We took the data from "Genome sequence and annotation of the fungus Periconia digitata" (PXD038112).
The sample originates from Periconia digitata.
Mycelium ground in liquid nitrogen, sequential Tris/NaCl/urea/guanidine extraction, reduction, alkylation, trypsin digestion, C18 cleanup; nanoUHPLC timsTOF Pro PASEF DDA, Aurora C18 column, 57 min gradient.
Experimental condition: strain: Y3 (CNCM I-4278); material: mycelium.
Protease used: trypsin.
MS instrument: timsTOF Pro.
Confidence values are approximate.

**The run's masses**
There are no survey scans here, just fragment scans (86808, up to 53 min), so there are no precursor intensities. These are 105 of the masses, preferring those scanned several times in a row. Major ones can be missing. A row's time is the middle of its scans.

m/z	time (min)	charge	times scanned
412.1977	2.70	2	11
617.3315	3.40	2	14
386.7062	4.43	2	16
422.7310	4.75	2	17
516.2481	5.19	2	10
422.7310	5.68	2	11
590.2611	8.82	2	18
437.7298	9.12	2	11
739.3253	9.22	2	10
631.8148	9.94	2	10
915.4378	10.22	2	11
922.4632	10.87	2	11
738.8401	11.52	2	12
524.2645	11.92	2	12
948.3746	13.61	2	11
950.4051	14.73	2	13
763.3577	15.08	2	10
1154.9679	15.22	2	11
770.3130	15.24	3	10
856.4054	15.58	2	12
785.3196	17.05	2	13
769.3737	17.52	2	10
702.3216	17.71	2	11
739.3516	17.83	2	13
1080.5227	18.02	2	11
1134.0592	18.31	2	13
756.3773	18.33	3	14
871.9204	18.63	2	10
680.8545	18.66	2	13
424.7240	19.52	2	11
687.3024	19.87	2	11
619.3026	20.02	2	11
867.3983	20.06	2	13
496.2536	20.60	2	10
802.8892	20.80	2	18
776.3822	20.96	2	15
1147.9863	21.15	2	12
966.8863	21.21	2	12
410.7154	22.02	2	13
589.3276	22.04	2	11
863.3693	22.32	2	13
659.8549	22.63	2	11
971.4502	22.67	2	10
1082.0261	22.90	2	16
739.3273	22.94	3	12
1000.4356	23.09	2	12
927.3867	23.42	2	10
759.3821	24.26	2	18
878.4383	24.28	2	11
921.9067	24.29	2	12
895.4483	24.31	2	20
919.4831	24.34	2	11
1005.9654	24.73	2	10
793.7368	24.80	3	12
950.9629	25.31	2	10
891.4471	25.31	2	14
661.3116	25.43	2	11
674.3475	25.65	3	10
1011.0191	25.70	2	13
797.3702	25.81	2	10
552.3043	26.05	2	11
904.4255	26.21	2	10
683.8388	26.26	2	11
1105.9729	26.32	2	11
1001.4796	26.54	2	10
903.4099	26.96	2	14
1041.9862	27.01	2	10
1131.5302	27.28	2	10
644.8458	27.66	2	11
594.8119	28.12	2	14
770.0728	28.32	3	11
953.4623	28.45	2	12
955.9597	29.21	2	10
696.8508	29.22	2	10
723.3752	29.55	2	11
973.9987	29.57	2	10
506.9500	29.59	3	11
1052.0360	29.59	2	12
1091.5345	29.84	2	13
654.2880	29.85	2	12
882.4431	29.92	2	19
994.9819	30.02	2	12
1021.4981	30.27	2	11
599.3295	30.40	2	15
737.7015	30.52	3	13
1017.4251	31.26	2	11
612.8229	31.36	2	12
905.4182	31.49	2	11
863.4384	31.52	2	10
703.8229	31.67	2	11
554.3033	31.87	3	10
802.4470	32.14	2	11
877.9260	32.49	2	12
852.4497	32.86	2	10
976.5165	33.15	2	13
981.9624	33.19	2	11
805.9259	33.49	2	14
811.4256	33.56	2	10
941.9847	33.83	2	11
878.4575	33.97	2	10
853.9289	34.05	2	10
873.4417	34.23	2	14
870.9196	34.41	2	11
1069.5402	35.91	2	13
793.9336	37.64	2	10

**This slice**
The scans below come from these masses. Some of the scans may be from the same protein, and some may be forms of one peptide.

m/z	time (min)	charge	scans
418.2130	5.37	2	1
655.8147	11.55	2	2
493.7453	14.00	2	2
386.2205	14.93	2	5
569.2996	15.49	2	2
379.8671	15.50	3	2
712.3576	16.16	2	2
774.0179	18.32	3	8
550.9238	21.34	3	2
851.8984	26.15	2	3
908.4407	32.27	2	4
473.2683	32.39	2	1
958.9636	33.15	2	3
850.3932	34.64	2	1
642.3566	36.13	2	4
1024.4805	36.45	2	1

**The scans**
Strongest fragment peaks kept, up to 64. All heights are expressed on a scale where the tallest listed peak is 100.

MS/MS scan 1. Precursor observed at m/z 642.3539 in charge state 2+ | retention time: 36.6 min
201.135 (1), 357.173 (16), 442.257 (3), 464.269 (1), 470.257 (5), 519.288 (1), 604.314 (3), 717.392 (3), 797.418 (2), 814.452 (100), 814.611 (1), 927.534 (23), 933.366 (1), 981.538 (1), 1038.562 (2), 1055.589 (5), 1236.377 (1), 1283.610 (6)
Fragment assignments:
  814.452 y7
  927.534 y8
  357.173 b3
  470.257 b4
  1055.589 y9
  604.314 y5
  717.392 y6
  797.418 y7-NH3
  1038.562 y9-NH3
  464.269 y8(2+)
Leading candidate: DLQLPLNPAFR (99%)
Protein: RRM domain-containing protein (PDIGIT_LOCUS13656, A0A9W4UQZ1)

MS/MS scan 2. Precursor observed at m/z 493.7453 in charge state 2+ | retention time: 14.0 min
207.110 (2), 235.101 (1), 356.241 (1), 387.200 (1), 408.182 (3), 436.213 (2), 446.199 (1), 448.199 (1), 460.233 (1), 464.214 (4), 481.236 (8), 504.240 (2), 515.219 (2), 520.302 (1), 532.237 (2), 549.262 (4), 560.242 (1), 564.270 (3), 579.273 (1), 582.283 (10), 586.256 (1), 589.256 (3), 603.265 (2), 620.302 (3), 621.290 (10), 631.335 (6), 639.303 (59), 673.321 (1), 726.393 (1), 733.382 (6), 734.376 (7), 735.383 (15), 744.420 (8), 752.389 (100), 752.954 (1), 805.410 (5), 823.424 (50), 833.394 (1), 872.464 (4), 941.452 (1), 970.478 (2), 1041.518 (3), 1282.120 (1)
Fragment assignments:
  752.389 y7
  639.303 y6
  823.424 y8
  582.283 y5
  621.290 y6-H2O
  481.236 y4
  734.376 y7-H2O
  805.410 y8-H2O
  464.214 y4-NH3
  564.270 y5-H2O
  620.302 b6
  207.110 a2
  387.200 b4-H2O
Leading candidate: YALGTNYGK (99%)
Protein: SsDNA binding protein (PDIGIT_LOCUS6390, A0A9W4XUH8)

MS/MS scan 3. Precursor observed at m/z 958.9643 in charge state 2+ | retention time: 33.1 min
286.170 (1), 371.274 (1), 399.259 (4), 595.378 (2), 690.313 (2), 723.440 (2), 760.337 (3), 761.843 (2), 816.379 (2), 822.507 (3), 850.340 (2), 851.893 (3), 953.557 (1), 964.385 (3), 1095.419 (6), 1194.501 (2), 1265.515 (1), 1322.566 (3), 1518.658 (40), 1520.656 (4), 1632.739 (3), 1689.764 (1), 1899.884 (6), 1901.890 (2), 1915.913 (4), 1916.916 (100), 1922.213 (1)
Fragment assignments:
  1916.916 precursor
  1518.658 y15
  1095.419 y10
  399.259 b4
  964.385 y9
  1322.566 y13
  851.893 y17(2+)
  822.507 b9
  723.440 b8
  1194.501 y11
  595.378 b6
  690.313 y7
  816.379 y16(2+)
  850.340 y8
  953.557 b10
  286.170 b3
  1265.515 y12
Leading candidate: TLALPVGAVMNC(cam)ADNSGAR (99%)
Protein: 60S ribosomal protein L23 (PDIGIT_LOCUS8058, A0A9W4XKI4)

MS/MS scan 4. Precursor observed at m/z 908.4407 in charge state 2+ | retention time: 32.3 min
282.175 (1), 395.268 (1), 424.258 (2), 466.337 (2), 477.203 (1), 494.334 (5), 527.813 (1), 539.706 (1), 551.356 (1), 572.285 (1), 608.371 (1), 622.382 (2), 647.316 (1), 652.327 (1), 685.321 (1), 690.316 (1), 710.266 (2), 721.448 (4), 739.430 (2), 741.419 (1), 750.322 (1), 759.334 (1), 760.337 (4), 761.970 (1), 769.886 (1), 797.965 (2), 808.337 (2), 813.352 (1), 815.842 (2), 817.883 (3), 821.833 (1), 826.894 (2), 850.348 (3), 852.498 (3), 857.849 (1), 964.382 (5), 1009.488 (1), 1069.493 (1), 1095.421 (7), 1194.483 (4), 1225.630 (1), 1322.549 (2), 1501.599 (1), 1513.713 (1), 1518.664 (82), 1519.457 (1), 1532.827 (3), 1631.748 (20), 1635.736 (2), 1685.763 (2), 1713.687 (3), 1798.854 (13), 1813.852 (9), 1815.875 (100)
Compared with scan 3, the neutral mass is about 101.05 Da lighter. The peaks in common include scan 3's y7, y8, y9, y10, y11, y13 and y15. Shifted by that mass: that scan's b6 to 494.334 (b5 here), b8 to 622.382 (b7 here), b9 to 721.448 (b8 here), b10 to 852.498 (b9 here).
Fragment assignments:
  1815.875 precursor
  1518.664 y15
  1631.748 y16
  1095.421 y10
  964.382 y9
  494.334 b5
  1194.483 y11
  721.448 b8
  852.498 b9
  850.348 y8
  622.382 b7
  466.337 a5
  1685.763 y17-NH3
  1322.549 y13
  395.268 b4
  551.356 b6
  690.316 y7
  539.706 y10-NH3(2+)
  1513.713 b15
Leading candidate: LALPVGAVMNC(cam)ADNSGAR (99%)
Protein: 60S ribosomal protein L23 (PDIGIT_LOCUS8058, A0A9W4XKI4)

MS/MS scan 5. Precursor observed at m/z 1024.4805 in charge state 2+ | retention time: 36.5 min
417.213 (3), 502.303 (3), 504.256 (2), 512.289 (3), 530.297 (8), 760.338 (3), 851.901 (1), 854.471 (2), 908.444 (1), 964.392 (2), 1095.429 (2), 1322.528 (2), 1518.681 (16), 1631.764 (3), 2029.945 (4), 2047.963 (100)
Compared with scan 3, this peptide measures about 131.03 Da heavier. The peaks in common include scan 3's y9, y10, y15 and y17(2+). Moved by the same mass: that scan's b3 to 417.213 (b4 here), b4 to 530.297 (b5 here), b8 to 854.471 (b9 here).
Fragment assignments:
  2047.963 precursor
  1518.681 y15
  530.297 b5
  417.213 b4
  1631.764 y16
  512.289 b5-H2O
  502.303 a5
  854.471 b9
  964.392 y9
  1095.429 y10
  504.256 y5
  908.444 y18(2+)
  851.901 y17(2+)
Leading candidate: MTLALPVGAVMNC(cam)ADNSGAR (90%)
Protein: 60S ribosomal protein L23 (PDIGIT_LOCUS8058, A0A9W4XKI4)

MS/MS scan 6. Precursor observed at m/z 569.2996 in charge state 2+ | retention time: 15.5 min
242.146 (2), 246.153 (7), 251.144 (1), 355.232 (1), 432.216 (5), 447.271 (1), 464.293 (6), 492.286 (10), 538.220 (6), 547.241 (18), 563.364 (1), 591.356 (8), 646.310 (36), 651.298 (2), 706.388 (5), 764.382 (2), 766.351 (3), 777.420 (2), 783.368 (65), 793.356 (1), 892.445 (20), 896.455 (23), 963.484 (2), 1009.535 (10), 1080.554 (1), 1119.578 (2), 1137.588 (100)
Fragment assignments:
  1137.588 precursor
  783.368 y7
  646.310 y6
  896.455 y8
  892.445 b9
  547.241 y5
  1009.535 y9
  492.286 b5
  591.356 b6
  246.153 y2
  464.293 a5
  432.216 y4
  706.388 b7
  766.351 y7-NH3
  777.420 b8
  242.146 b3
  963.484 b10
  1080.554 y10
  355.232 b4
  563.364 a6
Leading candidate: GALLHVDADAR (99%)
Protein: SsDNA binding protein (PDIGIT_LOCUS6390, A0A9W4XUH8)

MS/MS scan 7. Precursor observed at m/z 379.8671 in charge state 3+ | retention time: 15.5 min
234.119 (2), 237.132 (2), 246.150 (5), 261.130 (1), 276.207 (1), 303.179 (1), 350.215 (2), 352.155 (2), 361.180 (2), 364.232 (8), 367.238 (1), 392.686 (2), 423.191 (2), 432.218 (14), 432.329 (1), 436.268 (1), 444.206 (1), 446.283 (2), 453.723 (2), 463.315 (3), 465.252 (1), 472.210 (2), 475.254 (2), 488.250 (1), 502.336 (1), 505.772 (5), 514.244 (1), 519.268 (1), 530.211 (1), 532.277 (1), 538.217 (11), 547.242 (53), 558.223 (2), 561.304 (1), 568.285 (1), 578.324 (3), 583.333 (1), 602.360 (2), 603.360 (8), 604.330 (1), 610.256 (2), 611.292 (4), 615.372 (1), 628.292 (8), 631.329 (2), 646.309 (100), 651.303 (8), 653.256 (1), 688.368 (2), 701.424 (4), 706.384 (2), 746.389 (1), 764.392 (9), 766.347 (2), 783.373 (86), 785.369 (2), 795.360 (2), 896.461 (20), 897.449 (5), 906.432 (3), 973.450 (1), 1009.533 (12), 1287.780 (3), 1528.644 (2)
Same neutral mass as scan 6, in a different charge state and at about the same time. Recurring here: scan 6's b7, y2, y4, y5, y6, y7, y8 and y9.
Fragment assignments:
  646.309 y6
  783.373 y7
  547.242 y5
  896.461 y8
  432.218 y4
  1009.533 y9
  364.232 int. LLH
  628.292 y6-H2O
  246.150 y2
  361.180 y3
  237.132 int. HV
  350.215 int. LHV
  706.384 b7
  688.368 b7-H2O
  766.347 y7-NH3
  530.211 y5-NH3
  532.277 y10-NH3(2+)
Leading candidate: GALLHVDADAR (99%)
Protein: SsDNA binding protein (PDIGIT_LOCUS6390, A0A9W4XUH8)

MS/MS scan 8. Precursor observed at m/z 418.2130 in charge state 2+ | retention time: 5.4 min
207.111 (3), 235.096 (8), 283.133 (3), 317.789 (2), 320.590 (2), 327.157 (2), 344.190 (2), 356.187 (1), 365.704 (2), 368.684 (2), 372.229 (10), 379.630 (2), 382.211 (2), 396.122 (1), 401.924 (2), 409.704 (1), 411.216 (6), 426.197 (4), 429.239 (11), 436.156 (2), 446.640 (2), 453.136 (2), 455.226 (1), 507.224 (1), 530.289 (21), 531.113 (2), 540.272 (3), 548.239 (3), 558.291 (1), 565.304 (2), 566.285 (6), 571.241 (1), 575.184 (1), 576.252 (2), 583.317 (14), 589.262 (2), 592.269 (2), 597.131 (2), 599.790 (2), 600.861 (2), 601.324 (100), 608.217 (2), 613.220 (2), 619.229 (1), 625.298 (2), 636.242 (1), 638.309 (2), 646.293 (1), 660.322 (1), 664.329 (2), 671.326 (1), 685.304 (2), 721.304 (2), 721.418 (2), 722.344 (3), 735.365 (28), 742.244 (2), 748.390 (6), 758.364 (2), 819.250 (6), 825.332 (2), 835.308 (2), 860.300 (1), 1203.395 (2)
Fragment assignments:
  601.324 y6
  530.289 y5
  583.317 y6-H2O
  429.239 y4
  748.390 y7
  207.111 a2
  409.704 precursor-NH3(2+)
Leading candidate: SFATGPQK (99%)
Protein: SsDNA binding protein (PDIGIT_LOCUS6390, A0A9W4XUH8)

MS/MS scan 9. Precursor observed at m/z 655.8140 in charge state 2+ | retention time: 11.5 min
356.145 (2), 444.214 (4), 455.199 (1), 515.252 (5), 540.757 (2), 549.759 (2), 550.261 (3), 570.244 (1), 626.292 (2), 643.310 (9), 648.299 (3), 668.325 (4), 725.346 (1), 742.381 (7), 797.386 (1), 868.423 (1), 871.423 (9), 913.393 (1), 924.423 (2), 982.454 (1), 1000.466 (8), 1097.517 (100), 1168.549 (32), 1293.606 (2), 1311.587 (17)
Fragment assignments:
  1097.517 y10
  1168.549 y11
  871.423 y8
  643.310 y6
  1000.466 y9
  742.381 y7
  515.252 y5
  444.214 y4
  668.325 b7
  626.292 y6-NH3
  540.757 y10-NH3(2+)
  356.145 int. PEE
  725.346 y7-NH3
  982.454 y9-H2O
Leading candidate: AAAPEEVQAGPDR (99%)
Protein: SsDNA binding protein (PDIGIT_LOCUS6390, A0A9W4XUH8)

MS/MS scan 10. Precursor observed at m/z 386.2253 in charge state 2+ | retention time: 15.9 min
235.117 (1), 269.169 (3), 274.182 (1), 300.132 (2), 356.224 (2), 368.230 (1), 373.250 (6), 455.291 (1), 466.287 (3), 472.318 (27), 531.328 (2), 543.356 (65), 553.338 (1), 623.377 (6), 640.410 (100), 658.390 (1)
Fragment assignments:
  640.410 y6
  543.356 y5
  472.318 y4
  373.250 y3
  623.377 y6-NH3
  356.224 y3-NH3
  300.132 b3
  274.182 y2
  455.291 y4-NH3
Leading candidate: MPAVVVR (99%)
Protein: 60S ribosomal protein L23 (PDIGIT_LOCUS8058, A0A9W4XKI4)

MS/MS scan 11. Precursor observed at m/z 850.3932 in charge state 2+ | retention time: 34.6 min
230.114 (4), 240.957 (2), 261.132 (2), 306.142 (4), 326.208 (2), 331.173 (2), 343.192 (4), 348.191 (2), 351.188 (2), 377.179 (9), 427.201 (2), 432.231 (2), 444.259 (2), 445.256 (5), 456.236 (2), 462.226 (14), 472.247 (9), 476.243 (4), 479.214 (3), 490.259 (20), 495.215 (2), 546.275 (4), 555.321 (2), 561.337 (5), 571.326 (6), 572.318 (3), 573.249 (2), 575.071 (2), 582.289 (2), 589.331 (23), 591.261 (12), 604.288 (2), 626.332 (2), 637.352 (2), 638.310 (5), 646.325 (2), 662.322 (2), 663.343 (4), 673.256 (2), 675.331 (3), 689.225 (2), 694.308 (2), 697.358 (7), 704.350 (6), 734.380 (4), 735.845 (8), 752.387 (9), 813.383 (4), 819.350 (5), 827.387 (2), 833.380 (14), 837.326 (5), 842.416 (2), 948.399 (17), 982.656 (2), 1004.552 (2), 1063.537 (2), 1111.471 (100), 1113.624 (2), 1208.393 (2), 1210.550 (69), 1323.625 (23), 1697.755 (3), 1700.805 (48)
Fragment assignments:
  1111.471 y9
  1210.550 y10
  589.331 b6
  1323.625 y11
  490.259 b5
  948.399 y8
  833.380 y7
  462.226 y4
  591.261 y5
  472.247 b5-H2O
  377.179 b4
  752.387 b7
  735.845 y12(2+)
  704.350 y6
  571.326 b6-H2O
  561.337 a6
  734.380 b7-H2O
  813.383 y14-NH3(2+)
  230.114 b3
  662.322 y11(2+)
  573.249 y5-H2O
Leading candidate: GTAFIVYDEIEDAEK (99%)
Protein: RRM domain-containing protein (PDIGIT_LOCUS13656, A0A9W4UQZ1)

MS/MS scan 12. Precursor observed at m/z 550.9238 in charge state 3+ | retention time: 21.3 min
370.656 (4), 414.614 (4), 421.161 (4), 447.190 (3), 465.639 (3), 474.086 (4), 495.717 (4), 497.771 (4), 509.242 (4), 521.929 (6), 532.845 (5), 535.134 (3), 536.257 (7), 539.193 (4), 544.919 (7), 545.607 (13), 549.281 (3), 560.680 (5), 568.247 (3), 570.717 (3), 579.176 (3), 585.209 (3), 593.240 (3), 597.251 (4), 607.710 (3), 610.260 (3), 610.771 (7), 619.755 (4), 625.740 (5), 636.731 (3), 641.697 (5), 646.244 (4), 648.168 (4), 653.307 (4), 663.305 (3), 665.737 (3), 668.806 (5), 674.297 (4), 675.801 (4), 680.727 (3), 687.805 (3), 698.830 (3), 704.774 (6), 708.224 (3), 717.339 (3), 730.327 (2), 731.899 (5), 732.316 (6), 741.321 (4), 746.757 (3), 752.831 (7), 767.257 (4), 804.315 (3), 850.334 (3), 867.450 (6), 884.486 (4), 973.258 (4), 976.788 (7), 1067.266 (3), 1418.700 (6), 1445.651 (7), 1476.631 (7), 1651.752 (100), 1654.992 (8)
Fragment assignments: nothing assigned
Leading candidate: unidentified

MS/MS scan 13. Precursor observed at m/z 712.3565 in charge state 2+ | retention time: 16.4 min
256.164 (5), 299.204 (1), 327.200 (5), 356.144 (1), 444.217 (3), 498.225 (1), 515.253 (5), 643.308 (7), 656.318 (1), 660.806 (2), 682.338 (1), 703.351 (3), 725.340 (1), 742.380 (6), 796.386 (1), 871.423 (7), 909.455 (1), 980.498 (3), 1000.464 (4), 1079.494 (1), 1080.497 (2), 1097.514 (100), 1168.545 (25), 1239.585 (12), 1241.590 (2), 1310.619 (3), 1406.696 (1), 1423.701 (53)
Relative to scan 9, this peptide measures about 113.09 Da heavier. Shared peaks include scan 9's y4, y5, y6, y7, y8, y9, y10 and y11.
Fragment assignments:
  1097.514 y10
  1423.701 precursor
  1168.545 y11
  1239.585 y12
  871.423 y8
  643.308 y6
  742.380 y7
  327.200 b4
  515.253 y5
  256.164 b3
  1000.464 y9
  1310.619 y13
  980.498 b10
  703.351 precursor-H2O(2+)
  444.217 y4
  1080.497 y10-NH3
  909.455 b9
  682.338 b7
  299.204 a4
  1079.494 y10-H2O
  356.144 int. PEE
  498.225 y5-NH3
Leading candidate: LAAAPEEVQAGPDR (99%)
Protein: SsDNA binding protein (PDIGIT_LOCUS6390, A0A9W4XUH8)

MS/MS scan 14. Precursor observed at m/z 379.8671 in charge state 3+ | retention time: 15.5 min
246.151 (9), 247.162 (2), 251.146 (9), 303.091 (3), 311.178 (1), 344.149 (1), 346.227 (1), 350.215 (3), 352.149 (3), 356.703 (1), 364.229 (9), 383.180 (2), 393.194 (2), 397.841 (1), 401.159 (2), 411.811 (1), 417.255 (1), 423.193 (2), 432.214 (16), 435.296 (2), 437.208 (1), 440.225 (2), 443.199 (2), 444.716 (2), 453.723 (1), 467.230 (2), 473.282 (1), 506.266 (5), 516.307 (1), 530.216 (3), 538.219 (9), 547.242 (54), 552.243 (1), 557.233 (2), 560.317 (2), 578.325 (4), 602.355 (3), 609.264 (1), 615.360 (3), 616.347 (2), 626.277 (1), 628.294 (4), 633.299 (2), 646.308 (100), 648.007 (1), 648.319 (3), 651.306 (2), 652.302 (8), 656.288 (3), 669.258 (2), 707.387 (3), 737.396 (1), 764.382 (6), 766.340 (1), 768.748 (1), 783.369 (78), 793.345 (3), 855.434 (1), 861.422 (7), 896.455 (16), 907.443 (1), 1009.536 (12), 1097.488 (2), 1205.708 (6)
Same precursor as scan 7 and at about the same time. Shared peaks include scan 7's y2, y4, y5, y6, y7, y8 and y9.
Fragment assignments:
  646.308 y6
  783.369 y7
  547.242 y5
  896.455 y8
  432.214 y4
  1009.536 y9
  251.146 int. LH
  364.229 int. LLH
  246.151 y2
  628.294 y6-H2O
  350.215 int. LHV
  530.216 y5-NH3
  383.180 y7-H2O(2+)
  423.193 int. HVDA
  344.149 y3-NH3
  766.340 y7-NH3
Leading candidate: GALLHVDADAR (99%)
Protein: SsDNA binding protein (PDIGIT_LOCUS6390, A0A9W4XUH8)

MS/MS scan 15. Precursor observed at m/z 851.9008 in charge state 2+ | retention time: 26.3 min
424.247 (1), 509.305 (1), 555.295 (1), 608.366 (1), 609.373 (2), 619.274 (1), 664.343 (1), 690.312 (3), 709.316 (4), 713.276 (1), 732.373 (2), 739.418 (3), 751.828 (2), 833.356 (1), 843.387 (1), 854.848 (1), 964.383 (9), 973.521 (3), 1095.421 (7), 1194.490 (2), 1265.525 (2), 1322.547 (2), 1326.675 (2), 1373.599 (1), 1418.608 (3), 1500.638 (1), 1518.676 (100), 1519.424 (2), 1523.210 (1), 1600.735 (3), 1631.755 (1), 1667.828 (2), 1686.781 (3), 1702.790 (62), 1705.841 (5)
Compared with scan 4, the neutral mass is about 113.08 Da lighter. Recurring here: that scan's y7, y9, y10, y11, y13, y15 and y16. Moved by the same mass: scan 4's b7 to 509.305 (b6 here), b8 to 608.366 (b7 here), b9 to 739.418 (b8 here).
Fragment assignments:
  1518.676 y15
  1702.790 precursor
  964.383 y9
  1095.421 y10
  739.418 b8
  690.312 y7
  1265.525 y12
  1322.547 y13
  1194.490 y11
  843.387 precursor-NH3(2+)
  509.305 b6
  619.274 y6
  1631.755 y16
  608.366 b7
  555.295 int. PVGAVM
Leading candidate: ALPVGAVMNC(cam)ADNSGAR (99%)
Protein: 60S ribosomal protein L23 (PDIGIT_LOCUS8058, A0A9W4XKI4)

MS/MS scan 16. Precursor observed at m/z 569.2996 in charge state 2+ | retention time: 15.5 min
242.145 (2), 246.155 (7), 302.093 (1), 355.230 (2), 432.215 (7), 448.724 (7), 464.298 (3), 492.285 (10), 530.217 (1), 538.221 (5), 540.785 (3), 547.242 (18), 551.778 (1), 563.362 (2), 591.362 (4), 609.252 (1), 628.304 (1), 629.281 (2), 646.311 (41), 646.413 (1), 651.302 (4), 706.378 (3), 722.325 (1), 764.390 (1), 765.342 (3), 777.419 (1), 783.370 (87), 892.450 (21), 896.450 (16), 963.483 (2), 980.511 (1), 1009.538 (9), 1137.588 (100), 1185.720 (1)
Same precursor as scan 6 and at about the same time. Shared peaks include scan 6's b10, y2, y4, y5, y6, y7, y8 and y9.
Fragment assignments:
  1137.588 precursor
  783.370 y7
  646.311 y6
  892.450 b9
  547.242 y5
  896.450 y8
  492.285 b5
  1009.538 y9
  448.724 y8(2+)
  432.215 y4
  246.155 y2
  591.362 b6
  706.378 b7
  540.785 y10(2+)
  765.342 y7-H2O
  242.145 b3
  355.230 b4
  563.362 a6
  963.483 b10
  629.281 y6-NH3
  777.419 b8
  530.217 y5-NH3
  302.093 int. DAD
  628.304 y6-H2O
Leading candidate: GALLHVDADAR (99%)
Protein: SsDNA binding protein (PDIGIT_LOCUS6390, A0A9W4XUH8)

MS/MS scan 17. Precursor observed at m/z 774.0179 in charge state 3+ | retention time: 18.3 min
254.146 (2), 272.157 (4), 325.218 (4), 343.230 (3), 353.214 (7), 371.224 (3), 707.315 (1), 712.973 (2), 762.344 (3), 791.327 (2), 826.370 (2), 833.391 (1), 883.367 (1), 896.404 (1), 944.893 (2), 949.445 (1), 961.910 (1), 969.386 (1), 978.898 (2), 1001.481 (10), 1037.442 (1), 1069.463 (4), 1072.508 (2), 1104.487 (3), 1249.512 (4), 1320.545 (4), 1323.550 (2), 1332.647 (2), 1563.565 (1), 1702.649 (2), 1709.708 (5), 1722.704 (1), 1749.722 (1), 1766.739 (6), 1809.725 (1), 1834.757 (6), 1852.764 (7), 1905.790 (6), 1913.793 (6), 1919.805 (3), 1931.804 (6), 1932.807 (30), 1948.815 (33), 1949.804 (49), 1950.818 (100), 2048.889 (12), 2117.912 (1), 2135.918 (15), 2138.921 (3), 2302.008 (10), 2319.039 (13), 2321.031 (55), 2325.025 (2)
Fragment assignments: nothing assigned
Leading candidate: not identified

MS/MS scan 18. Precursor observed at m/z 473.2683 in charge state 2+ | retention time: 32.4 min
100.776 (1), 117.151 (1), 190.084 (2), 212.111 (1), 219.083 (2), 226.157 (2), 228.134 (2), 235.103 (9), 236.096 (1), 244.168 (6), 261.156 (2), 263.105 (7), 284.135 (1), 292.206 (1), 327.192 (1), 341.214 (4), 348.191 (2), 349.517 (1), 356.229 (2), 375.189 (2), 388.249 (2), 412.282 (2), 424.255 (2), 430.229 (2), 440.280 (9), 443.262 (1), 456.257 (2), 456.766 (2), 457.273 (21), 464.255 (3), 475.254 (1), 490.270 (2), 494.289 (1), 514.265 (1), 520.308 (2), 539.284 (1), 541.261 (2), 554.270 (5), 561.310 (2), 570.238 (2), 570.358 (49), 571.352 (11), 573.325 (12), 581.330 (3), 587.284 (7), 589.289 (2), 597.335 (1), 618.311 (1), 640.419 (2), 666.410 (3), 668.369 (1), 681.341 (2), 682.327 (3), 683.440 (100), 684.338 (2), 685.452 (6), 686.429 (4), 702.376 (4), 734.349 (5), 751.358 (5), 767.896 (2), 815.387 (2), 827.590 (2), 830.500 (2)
Fragment assignments:
  683.440 y6
  570.358 y5
  457.273 y4
  235.103 a2
  440.280 int. LLNV
  263.105 b2
  244.168 y2
  341.214 int. LLN
  702.376 b6
  666.410 y6-NH3
  261.156 int. FL
  228.134 int. LN
  830.500 y7
  348.191 a3
  424.255 int. LNVP
Leading candidate: DFLLNVPK (99%)
Protein: SsDNA binding protein (PDIGIT_LOCUS6390, A0A9W4XUH8)

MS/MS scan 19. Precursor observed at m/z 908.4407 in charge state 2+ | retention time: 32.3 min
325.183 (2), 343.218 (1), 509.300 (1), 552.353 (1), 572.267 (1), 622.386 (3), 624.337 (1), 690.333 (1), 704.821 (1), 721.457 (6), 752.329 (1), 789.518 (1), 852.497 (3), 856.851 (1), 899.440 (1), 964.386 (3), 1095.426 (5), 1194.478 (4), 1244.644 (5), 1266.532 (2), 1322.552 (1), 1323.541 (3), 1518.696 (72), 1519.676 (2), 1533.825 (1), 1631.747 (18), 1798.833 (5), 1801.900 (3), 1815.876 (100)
Same precursor as scan 4 and at about the same time. The peaks in common include scan 4's b7, b8, b9, y9, y10, y13 and y16.
Fragment assignments:
  1815.876 precursor
  1631.747 y16
  721.457 b8
  1095.426 y10
  964.386 y9
  622.386 b7
  852.497 b9
  325.183 int. PVGA
  1322.552 y13
  899.440 precursor-H2O(2+)
Leading candidate: LALPVGAVMNC(cam)ADNSGAR (90%)
Protein: 60S ribosomal protein L23 (PDIGIT_LOCUS8058, A0A9W4XKI4)

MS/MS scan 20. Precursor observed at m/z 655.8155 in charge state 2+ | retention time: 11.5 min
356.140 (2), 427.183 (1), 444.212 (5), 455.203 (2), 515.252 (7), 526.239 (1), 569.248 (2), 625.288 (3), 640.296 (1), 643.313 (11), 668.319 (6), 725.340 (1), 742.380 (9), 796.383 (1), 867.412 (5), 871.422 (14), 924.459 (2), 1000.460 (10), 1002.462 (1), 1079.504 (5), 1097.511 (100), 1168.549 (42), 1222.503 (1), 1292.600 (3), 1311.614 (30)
The same precursor as scan 9 and at about the same time. The peaks in common include that scan's y4, y5, y6, y7, y8, y9, y10 and y11.
Fragment assignments:
  1097.511 y10
  1168.549 y11
  871.422 y8
  643.313 y6
  1000.460 y9
  742.380 y7
  515.252 y5
  668.319 b7
  444.212 y4
  1079.504 y10-H2O
  867.412 b9
  625.288 y6-H2O
  569.248 b6
  356.140 int. PEE
  725.340 y7-NH3
  796.383 b8
  427.183 y4-NH3
Leading candidate: AAAPEEVQAGPDR (99%)
Protein: SsDNA binding protein (PDIGIT_LOCUS6390, A0A9W4XUH8)

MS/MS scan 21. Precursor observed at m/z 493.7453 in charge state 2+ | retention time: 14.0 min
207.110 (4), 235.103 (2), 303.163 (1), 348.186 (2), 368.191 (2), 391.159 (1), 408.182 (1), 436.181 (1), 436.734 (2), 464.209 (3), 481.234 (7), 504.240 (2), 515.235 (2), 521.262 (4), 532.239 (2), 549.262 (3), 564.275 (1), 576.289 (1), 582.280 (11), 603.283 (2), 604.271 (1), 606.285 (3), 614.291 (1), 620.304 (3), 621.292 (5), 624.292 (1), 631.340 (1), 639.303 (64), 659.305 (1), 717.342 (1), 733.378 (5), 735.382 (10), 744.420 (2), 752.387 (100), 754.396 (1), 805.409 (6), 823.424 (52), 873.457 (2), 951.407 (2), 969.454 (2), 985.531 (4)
Same precursor as scan 2 and at about the same time. Shared peaks include scan 2's b6, y4, y5, y6, y7 and y8.
Fragment assignments:
  752.387 y7
  639.303 y6
  823.424 y8
  582.280 y5
  481.234 y4
  805.409 y8-H2O
  621.292 y6-H2O
  207.110 a2
  620.304 b6
  464.209 y4-NH3
  235.103 b2
  603.283 b6-NH3
  348.186 b3
  368.191 y7-NH3(2+)
  564.275 y5-H2O
  436.181 int. GTNY
Leading candidate: YALGTNYGK (99%)
Protein: SsDNA binding protein (PDIGIT_LOCUS6390, A0A9W4XUH8)

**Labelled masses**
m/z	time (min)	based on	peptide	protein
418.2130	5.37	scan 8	SFATGPQK	SsDNA binding protein (A0A9W4XUH8)
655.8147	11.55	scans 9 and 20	AAAPEEVQAGPDR	SsDNA binding protein (A0A9W4XUH8)
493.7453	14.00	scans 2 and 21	YALGTNYGK	SsDNA binding protein (A0A9W4XUH8)
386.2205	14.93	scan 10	MPAVVVR	60S ribosomal protein L23 (A0A9W4XKI4)
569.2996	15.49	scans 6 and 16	GALLHVDADAR	SsDNA binding protein (A0A9W4XUH8)
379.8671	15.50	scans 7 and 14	GALLHVDADAR	SsDNA binding protein (A0A9W4XUH8)
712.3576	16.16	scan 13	LAAAPEEVQAGPDR	SsDNA binding protein (A0A9W4XUH8)
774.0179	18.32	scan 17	no label	-
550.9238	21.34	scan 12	no label	-
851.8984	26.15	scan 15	ALPVGAVMNC(cam)ADNSGAR	60S ribosomal protein L23 (A0A9W4XKI4)
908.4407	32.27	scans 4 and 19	LALPVGAVMNC(cam)ADNSGAR	60S ribosomal protein L23 (A0A9W4XKI4)
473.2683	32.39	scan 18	DFLLNVPK	SsDNA binding protein (A0A9W4XUH8)
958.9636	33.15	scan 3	TLALPVGAVMNC(cam)ADNSGAR	60S ribosomal protein L23 (A0A9W4XKI4)
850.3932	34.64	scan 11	GTAFIVYDEIEDAEK	RRM domain-containing protein (A0A9W4UQZ1)
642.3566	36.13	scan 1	DLQLPLNPAFR	RRM domain-containing protein (A0A9W4UQZ1)
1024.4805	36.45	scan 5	MTLALPVGAVMNC(cam)ADNSGAR	60S ribosomal protein L23 (A0A9W4XKI4)

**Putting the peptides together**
- Scans 1 and 11: 2 peptides of RRM domain-containing protein (PDIGIT_LOCUS13656, A0A9W4UQZ1). These scans cover residues 199-209 and 213-227 of its 411 residues.
- Scans 2, 6, 7, 8, 9, 13, 14, 16, 18, 20 and 21: 6 peptides of SsDNA binding protein (PDIGIT_LOCUS6390, A0A9W4XUH8). These scans cover residues 35-48, 53-61 and 74-100 of its 141 residues.
- Scans 3, 4, 5, 10, 15 and 19: 5 peptides of 60S ribosomal protein L23 (PDIGIT_LOCUS8058, A0A9W4XKI4). These scans cover residues 15-34 and 76-82 of its 139 residues.